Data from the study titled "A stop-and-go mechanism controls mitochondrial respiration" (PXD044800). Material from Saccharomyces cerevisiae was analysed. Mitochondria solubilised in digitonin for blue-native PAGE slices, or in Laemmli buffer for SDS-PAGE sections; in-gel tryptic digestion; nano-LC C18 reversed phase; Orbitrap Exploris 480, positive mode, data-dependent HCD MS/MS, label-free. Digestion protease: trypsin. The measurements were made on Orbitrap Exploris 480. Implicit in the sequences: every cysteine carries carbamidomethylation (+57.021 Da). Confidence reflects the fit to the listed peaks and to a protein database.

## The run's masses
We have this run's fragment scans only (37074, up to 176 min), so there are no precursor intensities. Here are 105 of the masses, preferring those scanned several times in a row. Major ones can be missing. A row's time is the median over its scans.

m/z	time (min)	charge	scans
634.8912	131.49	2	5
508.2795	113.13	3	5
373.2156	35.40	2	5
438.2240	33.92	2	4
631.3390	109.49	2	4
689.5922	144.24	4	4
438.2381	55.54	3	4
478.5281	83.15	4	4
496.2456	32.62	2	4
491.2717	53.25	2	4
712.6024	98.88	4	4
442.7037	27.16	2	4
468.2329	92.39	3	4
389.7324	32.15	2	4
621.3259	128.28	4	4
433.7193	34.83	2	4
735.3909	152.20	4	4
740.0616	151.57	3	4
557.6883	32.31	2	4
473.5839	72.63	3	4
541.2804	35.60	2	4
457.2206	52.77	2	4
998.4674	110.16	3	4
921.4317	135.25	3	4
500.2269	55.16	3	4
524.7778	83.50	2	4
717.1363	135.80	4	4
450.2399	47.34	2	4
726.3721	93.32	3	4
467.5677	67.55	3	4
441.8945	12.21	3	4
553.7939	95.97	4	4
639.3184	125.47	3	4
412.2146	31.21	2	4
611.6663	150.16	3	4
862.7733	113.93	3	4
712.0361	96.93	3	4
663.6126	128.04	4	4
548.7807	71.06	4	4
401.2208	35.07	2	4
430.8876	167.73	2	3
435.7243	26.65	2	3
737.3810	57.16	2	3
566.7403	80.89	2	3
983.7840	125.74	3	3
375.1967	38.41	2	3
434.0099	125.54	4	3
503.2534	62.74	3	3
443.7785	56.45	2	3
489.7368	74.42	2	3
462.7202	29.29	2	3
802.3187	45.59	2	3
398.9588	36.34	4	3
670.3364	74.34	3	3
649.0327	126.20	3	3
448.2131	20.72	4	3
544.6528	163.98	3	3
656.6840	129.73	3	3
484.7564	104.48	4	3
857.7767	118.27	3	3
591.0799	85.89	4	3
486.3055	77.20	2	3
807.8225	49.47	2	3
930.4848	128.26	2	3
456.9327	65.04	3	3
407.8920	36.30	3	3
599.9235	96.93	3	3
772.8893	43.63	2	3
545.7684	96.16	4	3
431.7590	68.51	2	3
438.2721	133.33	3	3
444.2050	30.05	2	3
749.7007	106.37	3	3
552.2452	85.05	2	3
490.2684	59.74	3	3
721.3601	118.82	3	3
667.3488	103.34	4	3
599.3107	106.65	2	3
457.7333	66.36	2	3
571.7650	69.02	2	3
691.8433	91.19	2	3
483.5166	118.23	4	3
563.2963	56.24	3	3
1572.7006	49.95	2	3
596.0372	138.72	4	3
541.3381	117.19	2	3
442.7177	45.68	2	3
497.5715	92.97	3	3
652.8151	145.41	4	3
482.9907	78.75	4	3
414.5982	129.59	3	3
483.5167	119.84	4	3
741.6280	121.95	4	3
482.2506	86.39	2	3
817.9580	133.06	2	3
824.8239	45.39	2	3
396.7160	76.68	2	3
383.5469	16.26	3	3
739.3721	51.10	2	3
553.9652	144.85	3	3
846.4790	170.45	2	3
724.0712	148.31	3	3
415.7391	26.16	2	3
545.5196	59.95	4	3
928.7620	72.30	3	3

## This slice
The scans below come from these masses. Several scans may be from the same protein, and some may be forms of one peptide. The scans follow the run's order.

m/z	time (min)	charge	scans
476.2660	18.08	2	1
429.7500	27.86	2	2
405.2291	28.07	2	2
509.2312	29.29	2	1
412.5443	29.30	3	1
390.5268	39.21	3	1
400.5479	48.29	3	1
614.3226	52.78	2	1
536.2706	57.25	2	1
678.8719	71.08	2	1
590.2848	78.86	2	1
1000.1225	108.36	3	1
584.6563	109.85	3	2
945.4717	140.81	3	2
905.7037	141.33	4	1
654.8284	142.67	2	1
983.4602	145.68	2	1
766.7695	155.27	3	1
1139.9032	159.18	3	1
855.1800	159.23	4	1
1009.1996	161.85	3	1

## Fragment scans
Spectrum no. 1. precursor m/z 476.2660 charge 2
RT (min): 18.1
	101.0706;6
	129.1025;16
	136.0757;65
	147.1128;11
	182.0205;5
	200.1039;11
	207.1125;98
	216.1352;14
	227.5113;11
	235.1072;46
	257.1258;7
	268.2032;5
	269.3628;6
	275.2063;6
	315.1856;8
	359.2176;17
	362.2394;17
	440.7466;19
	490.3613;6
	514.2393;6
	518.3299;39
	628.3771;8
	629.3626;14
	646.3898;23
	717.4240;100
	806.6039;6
Call: AYAQGVSKK (prob. 99%)
Source protein: Citrate synthase, mitochondrial (CIT1, P00890)
Ions assigned:
717.4240	y7
207.1125	a2
136.0757	immonium Y
235.1072	b2
518.3299	y5
646.3898	y6
440.7466	y8++
362.2394	y3
359.2176	y7++
129.1025	y1-H2O
216.1352	int SK
629.3626	y6-NH3
200.1039	int AQ
147.1128	y1
315.1856	y6-NH3++
628.3771	y6-H2O
257.1258	int AQG
101.0706	immonium Q
275.2063	y2

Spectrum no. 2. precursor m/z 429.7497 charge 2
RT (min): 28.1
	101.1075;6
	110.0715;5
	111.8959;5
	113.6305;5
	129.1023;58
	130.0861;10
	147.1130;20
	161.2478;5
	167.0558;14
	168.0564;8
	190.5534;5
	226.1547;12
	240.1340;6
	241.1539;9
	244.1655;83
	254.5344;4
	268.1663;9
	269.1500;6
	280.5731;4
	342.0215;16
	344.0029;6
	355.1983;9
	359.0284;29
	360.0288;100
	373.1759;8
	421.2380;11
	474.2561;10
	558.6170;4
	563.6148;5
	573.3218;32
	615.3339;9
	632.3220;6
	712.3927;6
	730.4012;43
Call: KPQNFPK (prob. 90%)
Source protein: DDK kinase regulatory subunit DBF4 (DBF4, P32325)
Ions assigned:
244.1655	y2
129.1023	y1-H2O
730.4012	y6
147.1130	y1
226.1547	b2
421.2380	precursor-NH3++
130.0861	y1-NH3
615.3339	b5
101.1075	a1

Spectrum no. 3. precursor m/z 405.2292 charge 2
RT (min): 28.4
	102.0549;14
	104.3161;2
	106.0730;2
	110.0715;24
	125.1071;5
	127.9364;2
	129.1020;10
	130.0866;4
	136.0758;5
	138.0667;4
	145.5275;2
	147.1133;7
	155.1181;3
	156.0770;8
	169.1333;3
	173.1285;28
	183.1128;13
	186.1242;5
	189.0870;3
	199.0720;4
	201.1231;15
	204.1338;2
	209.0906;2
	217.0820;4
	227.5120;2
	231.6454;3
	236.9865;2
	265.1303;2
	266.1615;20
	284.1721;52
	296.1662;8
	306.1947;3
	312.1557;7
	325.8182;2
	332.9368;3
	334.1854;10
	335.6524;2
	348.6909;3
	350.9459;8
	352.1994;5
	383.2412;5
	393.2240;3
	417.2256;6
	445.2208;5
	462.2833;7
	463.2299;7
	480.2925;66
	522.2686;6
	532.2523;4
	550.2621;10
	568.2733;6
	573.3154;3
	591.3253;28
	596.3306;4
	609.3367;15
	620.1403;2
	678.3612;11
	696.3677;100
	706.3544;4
Call: LSEPVHK (prob. 99%)
Source protein: Non-selective voltage-gated ion channel 1 (POR1, P04840)
Ions assigned:
696.3677	y6
480.2925	y4
284.1721	y2
173.1285	a2
591.3253	y5-H2O
110.0715	immonium H
266.1615	y2-H2O
201.1231	b2
609.3367	y5
102.0549	immonium E
183.1128	b2-H2O
678.3612	y6-H2O
334.1854	int PVH
129.1020	y1-H2O
296.1662	y5-H2O++
147.1133	y1
312.1557	b3-H2O
463.2299	int EPVH
462.2833	y4-H2O
383.2412	y3
217.0820	int SE
199.0720	int SE-H2O
130.0866	y1-NH3
348.6909	y6++
189.0870	int SE-CO

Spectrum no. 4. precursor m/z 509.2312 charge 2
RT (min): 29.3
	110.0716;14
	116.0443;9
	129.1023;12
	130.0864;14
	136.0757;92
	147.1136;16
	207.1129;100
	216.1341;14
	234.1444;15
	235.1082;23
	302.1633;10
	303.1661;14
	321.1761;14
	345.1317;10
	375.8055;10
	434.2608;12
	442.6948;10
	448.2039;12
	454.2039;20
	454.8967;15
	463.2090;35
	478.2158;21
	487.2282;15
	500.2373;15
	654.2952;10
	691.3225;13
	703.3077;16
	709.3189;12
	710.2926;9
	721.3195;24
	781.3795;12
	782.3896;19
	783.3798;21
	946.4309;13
Call: not identified

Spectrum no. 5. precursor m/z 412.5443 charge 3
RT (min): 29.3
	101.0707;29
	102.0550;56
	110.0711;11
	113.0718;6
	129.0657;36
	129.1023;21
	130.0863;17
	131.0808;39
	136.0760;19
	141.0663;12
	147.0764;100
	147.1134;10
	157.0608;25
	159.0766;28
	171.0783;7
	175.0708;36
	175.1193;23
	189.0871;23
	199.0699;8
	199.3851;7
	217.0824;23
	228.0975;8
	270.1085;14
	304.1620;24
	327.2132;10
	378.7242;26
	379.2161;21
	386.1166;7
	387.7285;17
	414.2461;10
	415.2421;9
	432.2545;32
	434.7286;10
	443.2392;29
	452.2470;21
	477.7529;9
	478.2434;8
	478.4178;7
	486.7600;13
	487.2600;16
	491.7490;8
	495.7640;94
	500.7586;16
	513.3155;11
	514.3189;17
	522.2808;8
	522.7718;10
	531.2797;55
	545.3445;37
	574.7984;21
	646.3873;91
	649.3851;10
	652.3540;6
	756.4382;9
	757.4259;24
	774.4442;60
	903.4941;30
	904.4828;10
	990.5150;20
Call: SSASEQTLKER (prob. 99%)
Source protein: Citrate synthase, mitochondrial (CIT1, P00890)
Ions assigned:
147.0764	a2
495.7640	y8++
646.3873	y5
774.4442	y6
102.0550	immonium E
531.2797	y9++
131.0808	int SA-CO
545.3445	y4
175.0708	b2
432.2545	y3
903.4941	y7
101.0707	immonium Q
443.2392	y7-H2O++
159.0766	int SA
378.7242	y6-H2O++
157.0608	b2-H2O
304.1620	y2
757.4259	y6-NH3
189.0871	int SE-CO
217.0824	int SE
175.1193	y1
452.2470	y7++
574.7984	y10++
379.2161	y6-NH3++
990.5150	y8
387.7285	y6++
487.2600	y8-NH3++
486.7600	y8-H2O++
141.0663	int SA-H2O
522.7718	y9-NH3++
414.2461	y3-H2O
756.4382	y6-H2O
228.0975	b3-H2O
522.2808	y9-H2O++
199.0699	int SE-H2O

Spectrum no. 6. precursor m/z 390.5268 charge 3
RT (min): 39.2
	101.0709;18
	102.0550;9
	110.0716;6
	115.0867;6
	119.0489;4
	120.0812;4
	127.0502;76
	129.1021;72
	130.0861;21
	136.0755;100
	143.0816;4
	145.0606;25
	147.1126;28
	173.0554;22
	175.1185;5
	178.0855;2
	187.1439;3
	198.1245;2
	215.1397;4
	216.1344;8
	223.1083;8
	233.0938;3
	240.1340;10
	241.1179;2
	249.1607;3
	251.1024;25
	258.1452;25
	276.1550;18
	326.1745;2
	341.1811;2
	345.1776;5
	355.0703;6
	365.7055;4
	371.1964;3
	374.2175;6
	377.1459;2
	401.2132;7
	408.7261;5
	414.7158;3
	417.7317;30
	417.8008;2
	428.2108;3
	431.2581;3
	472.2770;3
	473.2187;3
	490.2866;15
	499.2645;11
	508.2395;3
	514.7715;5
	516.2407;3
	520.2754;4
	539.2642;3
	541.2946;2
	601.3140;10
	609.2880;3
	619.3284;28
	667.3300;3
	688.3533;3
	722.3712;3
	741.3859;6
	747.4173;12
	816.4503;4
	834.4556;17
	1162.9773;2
Call: GDYSKETIEK (prob. 99%)
Source protein: Citrate synthase, mitochondrial (CIT1, P00890)
Ions assigned:
136.0755	immonium Y
129.1021	y1-H2O
417.7317	y7++
619.3284	y5
147.1126	y1
145.0606	a2
251.1024	int YS
258.1452	y2-H2O
173.0554	b2
130.0861	y1-NH3
276.1550	y2
834.4556	y7
490.2866	y4
747.4173	y6
499.2645	y8++
601.3140	y5-H2O
102.0550	immonium E
216.1344	int SK
223.1083	int YS-CO
374.2175	y6++
408.7261	y7-H2O++
345.1776	int SKE
215.1397	int TI
816.4503	y7-H2O
365.7055	y6-NH3++
508.2395	int YSKE
187.1439	int TI-CO
233.0938	int YS-H2O
472.2770	y4-H2O
198.1245	int SK-H2O

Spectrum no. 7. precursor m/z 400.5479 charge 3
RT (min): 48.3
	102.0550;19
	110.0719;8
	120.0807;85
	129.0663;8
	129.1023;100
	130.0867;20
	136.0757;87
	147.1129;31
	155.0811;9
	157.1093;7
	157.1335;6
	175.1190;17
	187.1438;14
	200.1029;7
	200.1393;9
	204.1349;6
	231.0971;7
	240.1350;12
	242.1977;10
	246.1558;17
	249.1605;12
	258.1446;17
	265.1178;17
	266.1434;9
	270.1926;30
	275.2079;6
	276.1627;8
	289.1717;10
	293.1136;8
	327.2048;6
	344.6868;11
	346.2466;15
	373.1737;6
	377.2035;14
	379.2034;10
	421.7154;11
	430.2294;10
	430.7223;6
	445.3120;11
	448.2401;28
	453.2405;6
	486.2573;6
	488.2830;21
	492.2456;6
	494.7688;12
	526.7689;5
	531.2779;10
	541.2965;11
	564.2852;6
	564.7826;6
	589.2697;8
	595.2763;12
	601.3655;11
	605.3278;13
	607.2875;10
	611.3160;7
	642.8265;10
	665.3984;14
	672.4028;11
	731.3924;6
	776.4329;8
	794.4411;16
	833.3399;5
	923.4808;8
Call: IYEEGYVAKK (prob. 99%)
Source protein: MICOS complex subunit MIC27 (MIC27, P50945)
Ions assigned:
129.1023	y1-H2O
136.0757	immonium Y
147.1129	y1
130.0867	y1-NH3
102.0550	immonium E
794.4411	y7
346.2466	y3
665.3984	y6
249.1605	a2
445.3120	y4
923.4808	y8
776.4329	y7-H2O
275.2079	y2
453.2405	y8-H2O++
Likely interfering peptide: FKESLM[Oxidation]ATEK [z=3] - y3 377.2035, y4 448.2401, b4 492.2456, y5 595.2763, b5 605.3278

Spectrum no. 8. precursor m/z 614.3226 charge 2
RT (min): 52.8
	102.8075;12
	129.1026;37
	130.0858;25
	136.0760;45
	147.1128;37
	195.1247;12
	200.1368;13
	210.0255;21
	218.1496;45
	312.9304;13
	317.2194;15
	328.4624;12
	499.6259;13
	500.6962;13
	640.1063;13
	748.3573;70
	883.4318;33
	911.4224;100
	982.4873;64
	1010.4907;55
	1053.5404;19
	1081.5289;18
Call: RIYEEGYVAK (prob. 90%)
Source protein: MICOS complex subunit MIC27 (MIC27, P50945)
Ions assigned:
911.4224	b7
748.3573	b6
1010.4907	b8
218.1496	y2
136.0760	immonium Y
147.1128	y1
129.1026	y1-H2O
883.4318	a7
130.0858	y1-NH3
1053.5404	a9
1081.5289	b9
317.2194	y3
200.1368	y2-H2O

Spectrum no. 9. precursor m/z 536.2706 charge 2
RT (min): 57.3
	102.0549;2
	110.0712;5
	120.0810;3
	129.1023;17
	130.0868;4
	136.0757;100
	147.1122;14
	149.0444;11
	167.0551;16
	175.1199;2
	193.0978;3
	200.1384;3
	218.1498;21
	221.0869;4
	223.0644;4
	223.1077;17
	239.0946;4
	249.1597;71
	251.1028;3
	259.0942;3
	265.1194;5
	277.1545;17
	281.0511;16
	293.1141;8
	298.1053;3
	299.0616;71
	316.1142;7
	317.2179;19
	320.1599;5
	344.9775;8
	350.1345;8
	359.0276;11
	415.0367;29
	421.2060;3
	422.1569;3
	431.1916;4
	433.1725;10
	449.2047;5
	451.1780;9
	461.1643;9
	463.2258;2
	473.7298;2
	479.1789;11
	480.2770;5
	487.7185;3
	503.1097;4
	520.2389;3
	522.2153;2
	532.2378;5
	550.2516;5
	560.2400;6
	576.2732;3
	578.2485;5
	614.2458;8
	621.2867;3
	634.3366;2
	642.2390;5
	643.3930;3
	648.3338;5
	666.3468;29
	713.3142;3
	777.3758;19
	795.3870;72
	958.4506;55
Compared with scan 7, this peptide measures about 128.10 Da lighter. Recurring here: scan 7's y1. Moved by the same mass: scan 7's y3 to 218.1498 (y2 here), y4 to 317.2179 (y3 here), y7 to 666.3468 (y6 here), y8 to 795.3870 (y7 here).
Call: IYEEGYVAK (prob. 99%)
Source protein: MICOS complex subunit MIC27 (MIC27, P50945)
Ions assigned:
136.0757	immonium Y
795.3870	y7
249.1597	a2
958.4506	y8
666.3468	y6
218.1498	y2
317.2179	y3
777.3758	y7-H2O
277.1545	b2
129.1023	y1-H2O
147.1122	y1
479.1789	int YEEG
293.1141	int YE
350.1345	int EGY
316.1142	int EEG
320.1599	int GYV
265.1194	int YE-CO
480.2770	y4
449.2047	int EGYV
648.3338	y6-H2O
130.0868	y1-NH3
422.1569	int YEE
298.1053	int EEG-H2O
200.1384	y2-H2O
259.0942	int EE
102.0549	immonium E

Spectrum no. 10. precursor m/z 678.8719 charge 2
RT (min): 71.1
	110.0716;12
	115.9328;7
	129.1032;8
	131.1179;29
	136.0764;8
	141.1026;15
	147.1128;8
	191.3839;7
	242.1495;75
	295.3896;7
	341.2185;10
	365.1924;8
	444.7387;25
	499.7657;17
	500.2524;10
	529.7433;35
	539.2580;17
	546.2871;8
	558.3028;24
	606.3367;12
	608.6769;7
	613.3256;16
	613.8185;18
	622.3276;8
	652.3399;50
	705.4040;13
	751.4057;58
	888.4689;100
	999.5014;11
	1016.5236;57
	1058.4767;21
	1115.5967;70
Call: LQVQHVINYSR (prob. 99%)
Source protein: MICOS complex subunit MIC27 (MIC27, P50945)
Ions assigned:
888.4689	y7
242.1495	b2
1115.5967	y9
751.4057	y6
1016.5236	y8
652.3399	y5
444.7387	y7++
558.3028	y9++
613.8185	y10-NH3++
539.2580	y4
499.7657	y8-H2O++
613.3256	y10-H2O++
705.4040	b6
606.3367	b5
110.0716	immonium H
999.5014	y8-NH3
500.2524	y8-NH3++
341.2185	b3
622.3276	y10++
365.1924	int VQH
136.0764	immonium Y

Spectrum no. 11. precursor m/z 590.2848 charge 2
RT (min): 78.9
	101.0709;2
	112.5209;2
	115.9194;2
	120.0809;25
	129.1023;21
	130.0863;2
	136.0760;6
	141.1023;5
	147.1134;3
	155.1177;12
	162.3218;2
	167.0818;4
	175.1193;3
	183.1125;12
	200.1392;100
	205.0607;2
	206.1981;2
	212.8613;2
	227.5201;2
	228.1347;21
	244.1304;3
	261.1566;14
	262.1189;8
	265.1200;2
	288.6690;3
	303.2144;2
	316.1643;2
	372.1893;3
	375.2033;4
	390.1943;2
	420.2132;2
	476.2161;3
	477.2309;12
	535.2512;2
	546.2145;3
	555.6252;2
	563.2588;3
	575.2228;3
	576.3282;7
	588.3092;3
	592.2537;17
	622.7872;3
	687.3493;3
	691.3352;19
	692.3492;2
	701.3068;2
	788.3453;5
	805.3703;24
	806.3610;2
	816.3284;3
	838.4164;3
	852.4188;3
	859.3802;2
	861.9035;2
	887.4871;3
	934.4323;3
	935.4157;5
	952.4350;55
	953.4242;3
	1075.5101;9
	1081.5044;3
Call: NIFNVDSENK (prob. 99%)
Source protein: MICOS complex subunit MIC27 (MIC27, P50945)
Ions assigned:
200.1392	a2
952.4350	y8
120.0809	immonium F
805.3703	y7
129.1023	y1-H2O
228.1347	b2
691.3352	y6
592.2537	y5
261.1566	y2
477.2309	y4
262.1189	int FN
788.3453	y7-NH3
935.4157	y8-NH3
375.2033	b3
476.2161	int FNVD
244.1304	y2-NH3
372.1893	y3-H2O
588.3092	b5
147.1134	y1
934.4323	y8-H2O
575.2228	y5-NH3
390.1943	y3
130.0863	y1-NH3

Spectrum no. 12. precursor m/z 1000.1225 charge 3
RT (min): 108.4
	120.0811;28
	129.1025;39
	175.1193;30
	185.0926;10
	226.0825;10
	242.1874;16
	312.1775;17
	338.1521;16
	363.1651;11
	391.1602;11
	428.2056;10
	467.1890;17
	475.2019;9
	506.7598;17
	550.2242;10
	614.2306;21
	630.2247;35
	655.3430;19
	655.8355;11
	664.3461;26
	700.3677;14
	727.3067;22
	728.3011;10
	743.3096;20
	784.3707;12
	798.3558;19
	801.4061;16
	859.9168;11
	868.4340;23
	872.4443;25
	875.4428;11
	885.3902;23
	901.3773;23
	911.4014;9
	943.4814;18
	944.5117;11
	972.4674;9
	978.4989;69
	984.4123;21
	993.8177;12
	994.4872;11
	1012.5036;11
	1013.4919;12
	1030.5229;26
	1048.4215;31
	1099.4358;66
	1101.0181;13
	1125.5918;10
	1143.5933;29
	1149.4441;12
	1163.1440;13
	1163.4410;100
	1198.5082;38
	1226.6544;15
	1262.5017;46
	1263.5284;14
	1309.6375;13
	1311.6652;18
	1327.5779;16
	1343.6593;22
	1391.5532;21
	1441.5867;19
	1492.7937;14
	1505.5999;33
Call: unknown

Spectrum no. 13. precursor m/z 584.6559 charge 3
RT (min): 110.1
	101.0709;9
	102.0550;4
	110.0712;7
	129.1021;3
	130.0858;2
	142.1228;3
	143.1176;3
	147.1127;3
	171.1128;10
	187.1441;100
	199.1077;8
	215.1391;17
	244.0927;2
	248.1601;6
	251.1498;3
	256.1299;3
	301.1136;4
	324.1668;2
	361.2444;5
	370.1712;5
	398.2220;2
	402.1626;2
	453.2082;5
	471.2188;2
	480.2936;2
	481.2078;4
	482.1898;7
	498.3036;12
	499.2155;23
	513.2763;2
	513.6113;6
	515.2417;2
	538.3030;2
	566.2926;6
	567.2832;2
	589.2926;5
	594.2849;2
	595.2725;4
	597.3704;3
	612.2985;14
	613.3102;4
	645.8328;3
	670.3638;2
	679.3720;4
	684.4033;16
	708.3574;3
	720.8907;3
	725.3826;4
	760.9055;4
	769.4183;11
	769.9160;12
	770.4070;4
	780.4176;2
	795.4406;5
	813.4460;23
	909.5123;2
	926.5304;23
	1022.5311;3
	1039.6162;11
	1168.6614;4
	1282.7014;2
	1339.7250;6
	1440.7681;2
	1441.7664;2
Call: TIPTGNEIIESVHLTK (prob. 99%)
Source protein: MICOS complex subunit MIC27 (MIC27, P50945)
Ions assigned:
187.1441	a2
926.5304	y8
499.2155	int PTGNE
813.4460	y7
215.1391	b2
684.4033	y6
612.2985	int PTGNEI
769.9160	y14++ isotope
498.3036	y4
769.4183	y14++
1039.6162	y9
171.1128	int PT-CO
199.1077	int PT
110.0712	immonium H
248.1601	y2
566.2926	b6-H2O
1339.7250	y12
795.4406	y7-H2O
370.1712	int PTGN
361.2444	y3
453.2082	int ESVH
102.0550	immonium E
301.1136	int GNE
760.9055	y14-NH3++
1168.6614	y10
251.1498	int HL
147.1127	y1
129.1021	y1-H2O
597.3704	y5
720.8907	y13++
256.1299	int PTG
567.2832	b6-NH3
402.1626	int TGNE
1441.7664	y13 isotope
1440.7681	y13
513.2763	y14+++
324.1668	int SVH
130.0858	y1-NH3
244.0927	int NE
398.2220	y7-H2O++
480.2936	y4-H2O
670.3638	y12++
909.5123	y8-NH3
1282.7014	y11

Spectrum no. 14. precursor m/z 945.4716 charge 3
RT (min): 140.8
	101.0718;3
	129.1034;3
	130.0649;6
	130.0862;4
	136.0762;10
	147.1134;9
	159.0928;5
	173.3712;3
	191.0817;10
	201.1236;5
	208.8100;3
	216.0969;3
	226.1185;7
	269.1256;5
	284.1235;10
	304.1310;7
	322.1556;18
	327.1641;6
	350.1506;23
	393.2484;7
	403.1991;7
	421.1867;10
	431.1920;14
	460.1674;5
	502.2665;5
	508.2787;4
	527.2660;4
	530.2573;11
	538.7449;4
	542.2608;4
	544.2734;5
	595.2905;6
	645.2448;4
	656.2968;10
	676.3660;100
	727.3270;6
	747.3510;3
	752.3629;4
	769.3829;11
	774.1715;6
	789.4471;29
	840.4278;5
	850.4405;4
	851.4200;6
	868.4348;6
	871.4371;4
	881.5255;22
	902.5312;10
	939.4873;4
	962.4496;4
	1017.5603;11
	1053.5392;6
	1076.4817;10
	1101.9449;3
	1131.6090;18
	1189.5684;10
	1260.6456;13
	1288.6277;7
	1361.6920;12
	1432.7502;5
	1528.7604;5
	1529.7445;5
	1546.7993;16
Call: YWAPQTSQNLVNATENDLLPADFVK (prob. 99%)
Source protein: MICOS complex subunit MIC27 (MIC27, P50945)
Ions assigned:
676.3660	y6
789.4471	y7
350.1506	b2
1131.6090	y10
322.1556	a2
1546.7993	y14
431.1920	int TSQN
1260.6456	y11
1361.6920	y12
1017.5603	y9
902.5312	y8
284.1235	int PAD
1076.4817	b9
421.1867	b3
136.0762	immonium Y
1189.5684	b10
656.2968	int PQTSQN
147.1134	y1
226.1185	int PQ
393.2484	y3
1288.6277	b11
327.1641	int PQT
1432.7502	y13
460.1674	int TEND
159.0928	immonium W
1529.7445	y14-NH3
1528.7604	y14-H2O
962.4496	b8
508.2787	y4
542.2608	int PQTSQ
130.0862	y1-NH3
216.0969	int SQ
747.3510	b6
101.0718	immonium Q
129.1034	y1-H2O

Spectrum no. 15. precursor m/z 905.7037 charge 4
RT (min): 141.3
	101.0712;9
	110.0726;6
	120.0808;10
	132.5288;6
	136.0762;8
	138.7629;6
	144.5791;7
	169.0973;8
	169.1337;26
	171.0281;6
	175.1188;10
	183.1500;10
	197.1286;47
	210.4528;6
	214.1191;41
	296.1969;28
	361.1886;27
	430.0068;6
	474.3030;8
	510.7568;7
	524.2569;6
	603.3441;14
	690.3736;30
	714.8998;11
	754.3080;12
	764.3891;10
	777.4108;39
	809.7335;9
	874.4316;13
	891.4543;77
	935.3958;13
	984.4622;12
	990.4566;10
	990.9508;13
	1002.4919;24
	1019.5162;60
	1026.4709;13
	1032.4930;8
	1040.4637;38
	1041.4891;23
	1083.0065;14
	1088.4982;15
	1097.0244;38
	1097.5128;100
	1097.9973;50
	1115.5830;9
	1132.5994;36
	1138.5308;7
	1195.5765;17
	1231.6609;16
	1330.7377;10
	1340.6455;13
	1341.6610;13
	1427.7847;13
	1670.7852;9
Call: VNFYDDVDESKSHGEFPLIPVVLQNSSELSVR (prob. 99%)
Source protein: MICOS complex subunit MIC27 (MIC27, P50945)
Ions assigned:
891.4543	y8
1019.5162	y9
197.1286	int PV
214.1191	b2
777.4108	y7
1040.4637	b18++
1097.0244	b19++
1132.5994	y10
690.3736	y6
296.1969	int PVV
361.1886	b3
169.1337	int PV-CO
1002.4919	y9-NH3
1231.6609	y11
1088.4982	b19-NH3++
603.3441	y5
1427.7847	y13
935.3958	b16++
874.4316	y8-NH3
754.3080	b6
1330.7377	y12
120.0808	immonium F
175.1188	y1
101.0712	immonium Q
1115.5830	y10-NH3
474.3030	y4
136.0762	immonium Y
110.0726	immonium H
524.2569	b4

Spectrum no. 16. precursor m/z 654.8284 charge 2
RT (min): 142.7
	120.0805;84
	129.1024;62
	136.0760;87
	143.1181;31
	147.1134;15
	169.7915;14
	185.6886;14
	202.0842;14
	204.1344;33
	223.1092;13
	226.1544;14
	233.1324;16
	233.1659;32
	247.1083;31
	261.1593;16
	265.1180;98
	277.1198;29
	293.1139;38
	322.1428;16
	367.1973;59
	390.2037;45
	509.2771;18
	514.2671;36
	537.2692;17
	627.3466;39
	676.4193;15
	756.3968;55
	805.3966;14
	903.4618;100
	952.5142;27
Call: EYIFELFYGK (prob. 99%)
Source protein: Protein ECM18 (ECM18, Q04623)
Ions assigned:
903.4618	y7
265.1180	a2
136.0760	immonium Y
120.0805	immonium F
129.1024	y1-H2O
367.1973	y3
756.3968	y6
390.2037	int IFE
627.3466	y5
293.1139	b2
514.2671	y4
204.1344	y2
233.1659	int IF-CO
277.1198	int FE
537.2692	int FELF
261.1593	int IF
147.1134	y1

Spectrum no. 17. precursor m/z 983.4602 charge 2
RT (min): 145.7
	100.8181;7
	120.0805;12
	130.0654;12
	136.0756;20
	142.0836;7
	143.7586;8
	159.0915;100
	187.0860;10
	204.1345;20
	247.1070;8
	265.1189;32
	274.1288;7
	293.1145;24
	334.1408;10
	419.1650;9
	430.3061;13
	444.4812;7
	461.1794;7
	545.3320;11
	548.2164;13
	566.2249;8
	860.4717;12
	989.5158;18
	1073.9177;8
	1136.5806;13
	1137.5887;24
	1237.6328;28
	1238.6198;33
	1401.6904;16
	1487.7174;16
Call: EYWSYTFEDSLDLLGK (prob. 99%)
Source protein: Citrate synthase, mitochondrial (CIT1, P00890)
Ions assigned:
159.0915	immonium W
265.1189	a2
1237.6328	y11
293.1145	b2
136.0756	immonium Y
204.1345	y2
989.5158	y9
1487.7174	y13
1136.5806	y10
548.2164	b4-H2O
430.3061	y4
120.0805	immonium F
860.4717	y8
545.3320	y5
566.2249	b4
461.1794	b3-H2O

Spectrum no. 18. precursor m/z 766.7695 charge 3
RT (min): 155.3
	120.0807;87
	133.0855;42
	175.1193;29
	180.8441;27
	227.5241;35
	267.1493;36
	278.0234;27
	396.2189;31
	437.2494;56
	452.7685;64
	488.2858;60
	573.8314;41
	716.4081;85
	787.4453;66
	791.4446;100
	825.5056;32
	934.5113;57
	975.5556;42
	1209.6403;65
Call: HTVVPGSLIALGAFFAGSIAVNR via the M+1 peak (prob. 90%)
Source protein: MICOS complex subunit MIC27 (MIC27, P50945)
Ions assigned:
791.4446	b8
120.0807	immonium F
716.4081	y7
787.4453	y8
1209.6403	y12
452.7685	b9++
488.2858	b10++
934.5113	y9
437.2494	b4
975.5556	b10
396.2189	b8++
175.1193	y1

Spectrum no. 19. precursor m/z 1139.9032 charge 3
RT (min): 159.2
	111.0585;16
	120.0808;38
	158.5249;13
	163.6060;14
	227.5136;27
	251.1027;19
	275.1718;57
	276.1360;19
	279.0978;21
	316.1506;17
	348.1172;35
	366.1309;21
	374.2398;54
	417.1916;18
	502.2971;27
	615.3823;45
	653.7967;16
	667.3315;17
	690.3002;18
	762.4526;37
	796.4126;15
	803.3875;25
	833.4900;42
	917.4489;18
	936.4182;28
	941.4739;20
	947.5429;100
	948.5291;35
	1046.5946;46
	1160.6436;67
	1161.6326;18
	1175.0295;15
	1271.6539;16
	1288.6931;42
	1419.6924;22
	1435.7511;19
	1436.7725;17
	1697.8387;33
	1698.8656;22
Call: DYSLGATLNNEQITTVDFFQNVNAFLQVGAK (prob. 99%)
Source protein: Non-selective voltage-gated ion channel 1 (POR1, P04840)
Ions assigned:
947.5429	y9
1160.6436	y11
275.1718	y3
374.2398	y4
1046.5946	y10
615.3823	y6
833.4900	y8
1288.6931	y12
120.0808	immonium F
762.4526	y7
348.1172	b3-H2O
1697.8387	y15
502.2971	y5
803.3875	b8-H2O
1419.6924	b13
366.1309	b3
279.0978	b2
251.1027	a2
276.1360	int FQ
1435.7511	y13
690.3002	b7-H2O
917.4489	b9-H2O
316.1506	int TVD
1271.6539	y12-NH3

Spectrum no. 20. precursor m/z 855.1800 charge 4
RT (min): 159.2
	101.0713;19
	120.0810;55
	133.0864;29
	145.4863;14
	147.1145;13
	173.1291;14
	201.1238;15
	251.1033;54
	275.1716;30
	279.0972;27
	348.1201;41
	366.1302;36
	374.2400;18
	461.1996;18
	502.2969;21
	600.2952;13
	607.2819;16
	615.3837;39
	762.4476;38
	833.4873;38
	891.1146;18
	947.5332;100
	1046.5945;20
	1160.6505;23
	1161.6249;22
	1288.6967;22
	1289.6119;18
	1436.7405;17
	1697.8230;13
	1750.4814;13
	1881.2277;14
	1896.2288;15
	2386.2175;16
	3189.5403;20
Same neutral mass as scan 19, in a different charge state and at about the same time. The peaks in common include that scan's y5, y6, y7, y8, y9, y10, y11 and y12.
Call: DYSLGATLNNEQITTVDFFQNVNAFLQVGAK (prob. 90%)
Source protein: Non-selective voltage-gated ion channel 1 (POR1, P04840)
Ions assigned:
947.5332	y9
120.0810	immonium F
251.1033	a2
348.1201	b3-H2O
615.3837	y6
762.4476	y7
833.4873	y8
366.1302	b3
275.1716	y3
279.0972	b2
1160.6505	y11
1288.6967	y12
502.2969	y5
1046.5945	y10
101.0713	immonium Q
461.1996	b4-H2O
374.2400	y4
607.2819	b6
201.1238	y2-NH3
147.1145	y1

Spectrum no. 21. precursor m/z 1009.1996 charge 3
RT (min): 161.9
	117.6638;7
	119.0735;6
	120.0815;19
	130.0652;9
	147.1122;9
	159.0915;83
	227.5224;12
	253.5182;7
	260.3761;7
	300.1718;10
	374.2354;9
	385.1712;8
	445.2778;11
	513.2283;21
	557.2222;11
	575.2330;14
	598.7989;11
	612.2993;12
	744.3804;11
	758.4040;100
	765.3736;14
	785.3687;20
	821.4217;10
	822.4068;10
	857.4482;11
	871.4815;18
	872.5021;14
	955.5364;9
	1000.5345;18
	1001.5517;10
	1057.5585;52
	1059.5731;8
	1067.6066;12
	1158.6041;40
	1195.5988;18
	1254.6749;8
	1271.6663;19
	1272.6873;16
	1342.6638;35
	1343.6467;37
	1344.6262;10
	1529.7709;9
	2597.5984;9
Call: AEGSTEPLPEALFWLLLTGEIPTDAQVK (prob. 90%)
Source protein: Citrate synthase, mitochondrial (CIT1, P00890)
Ions assigned:
758.4040	y7
159.0915	immonium W
1057.5585	y10
1158.6041	y11
1342.6638	b13
513.2283	int PTDAQ
785.3687	b8
1271.6663	y12
120.0815	immonium F
1000.5345	y9
1195.5988	b12
871.4815	y8
575.2330	b6
612.2993	int PTDAQV
445.2778	y4
557.2222	b6-H2O
300.1718	int WL
374.2354	y3
147.1122	y1
1254.6749	y12-NH3
385.1712	int PTDA

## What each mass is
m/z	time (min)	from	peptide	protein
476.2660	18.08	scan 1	AYAQGVSKK	CIT1
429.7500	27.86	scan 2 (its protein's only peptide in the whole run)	KPQNFPK	DBF4 (rests on one peptide)
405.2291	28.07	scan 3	LSEPVHK	POR1
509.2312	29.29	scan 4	unknown	-
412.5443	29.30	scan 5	SSASEQTLKER	CIT1
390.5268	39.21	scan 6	GDYSKETIEK	CIT1
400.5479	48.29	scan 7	IYEEGYVAKK	MIC27
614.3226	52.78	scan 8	RIYEEGYVAK	MIC27
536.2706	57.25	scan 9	IYEEGYVAK	MIC27
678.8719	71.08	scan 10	LQVQHVINYSR	MIC27
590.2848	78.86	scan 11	NIFNVDSENK	MIC27
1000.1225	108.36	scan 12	unknown	-
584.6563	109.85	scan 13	TIPTGNEIIESVHLTK	MIC27
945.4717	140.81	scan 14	YWAPQTSQNLVNATENDLLPADFVK	MIC27
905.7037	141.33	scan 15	VNFYDDVDESKSHGEFPLIPVVLQNSSELSVR	MIC27
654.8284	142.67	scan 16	EYIFELFYGK	ECM18
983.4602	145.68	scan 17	EYWSYTFEDSLDLLGK	CIT1
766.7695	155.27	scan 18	HTVVPGSLIALGAFFAGSIAVNR via the M+1 peak	MIC27
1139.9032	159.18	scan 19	DYSLGATLNNEQITTVDFFQNVNAFLQVGAK	POR1
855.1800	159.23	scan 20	DYSLGATLNNEQITTVDFFQNVNAFLQVGAK	POR1
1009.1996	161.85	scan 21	AEGSTEPLPEALFWLLLTGEIPTDAQVK	CIT1

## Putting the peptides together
- Scans 1, 5, 6, 17 and 21: 5 peptides of Citrate synthase, mitochondrial (CIT1, P00890). These scans cover residues 38-48, 120-147, 196-220 and 332-341 of its 479 residues.
- Scans 3, 19 and 20: 2 peptides of Non-selective voltage-gated ion channel 1 (POR1, P04840). These scans cover residues 175-205 and 268-274 of its 283 residues.
- Scans 7, 8, 9, 10, 11, 13, 14, 15 and 18: 9 peptides of MICOS complex subunit MIC27 (MIC27, P50945). These scans cover residues 2-49, 78-88, 90-122, 163-187 and 195-205 of its 234 residues.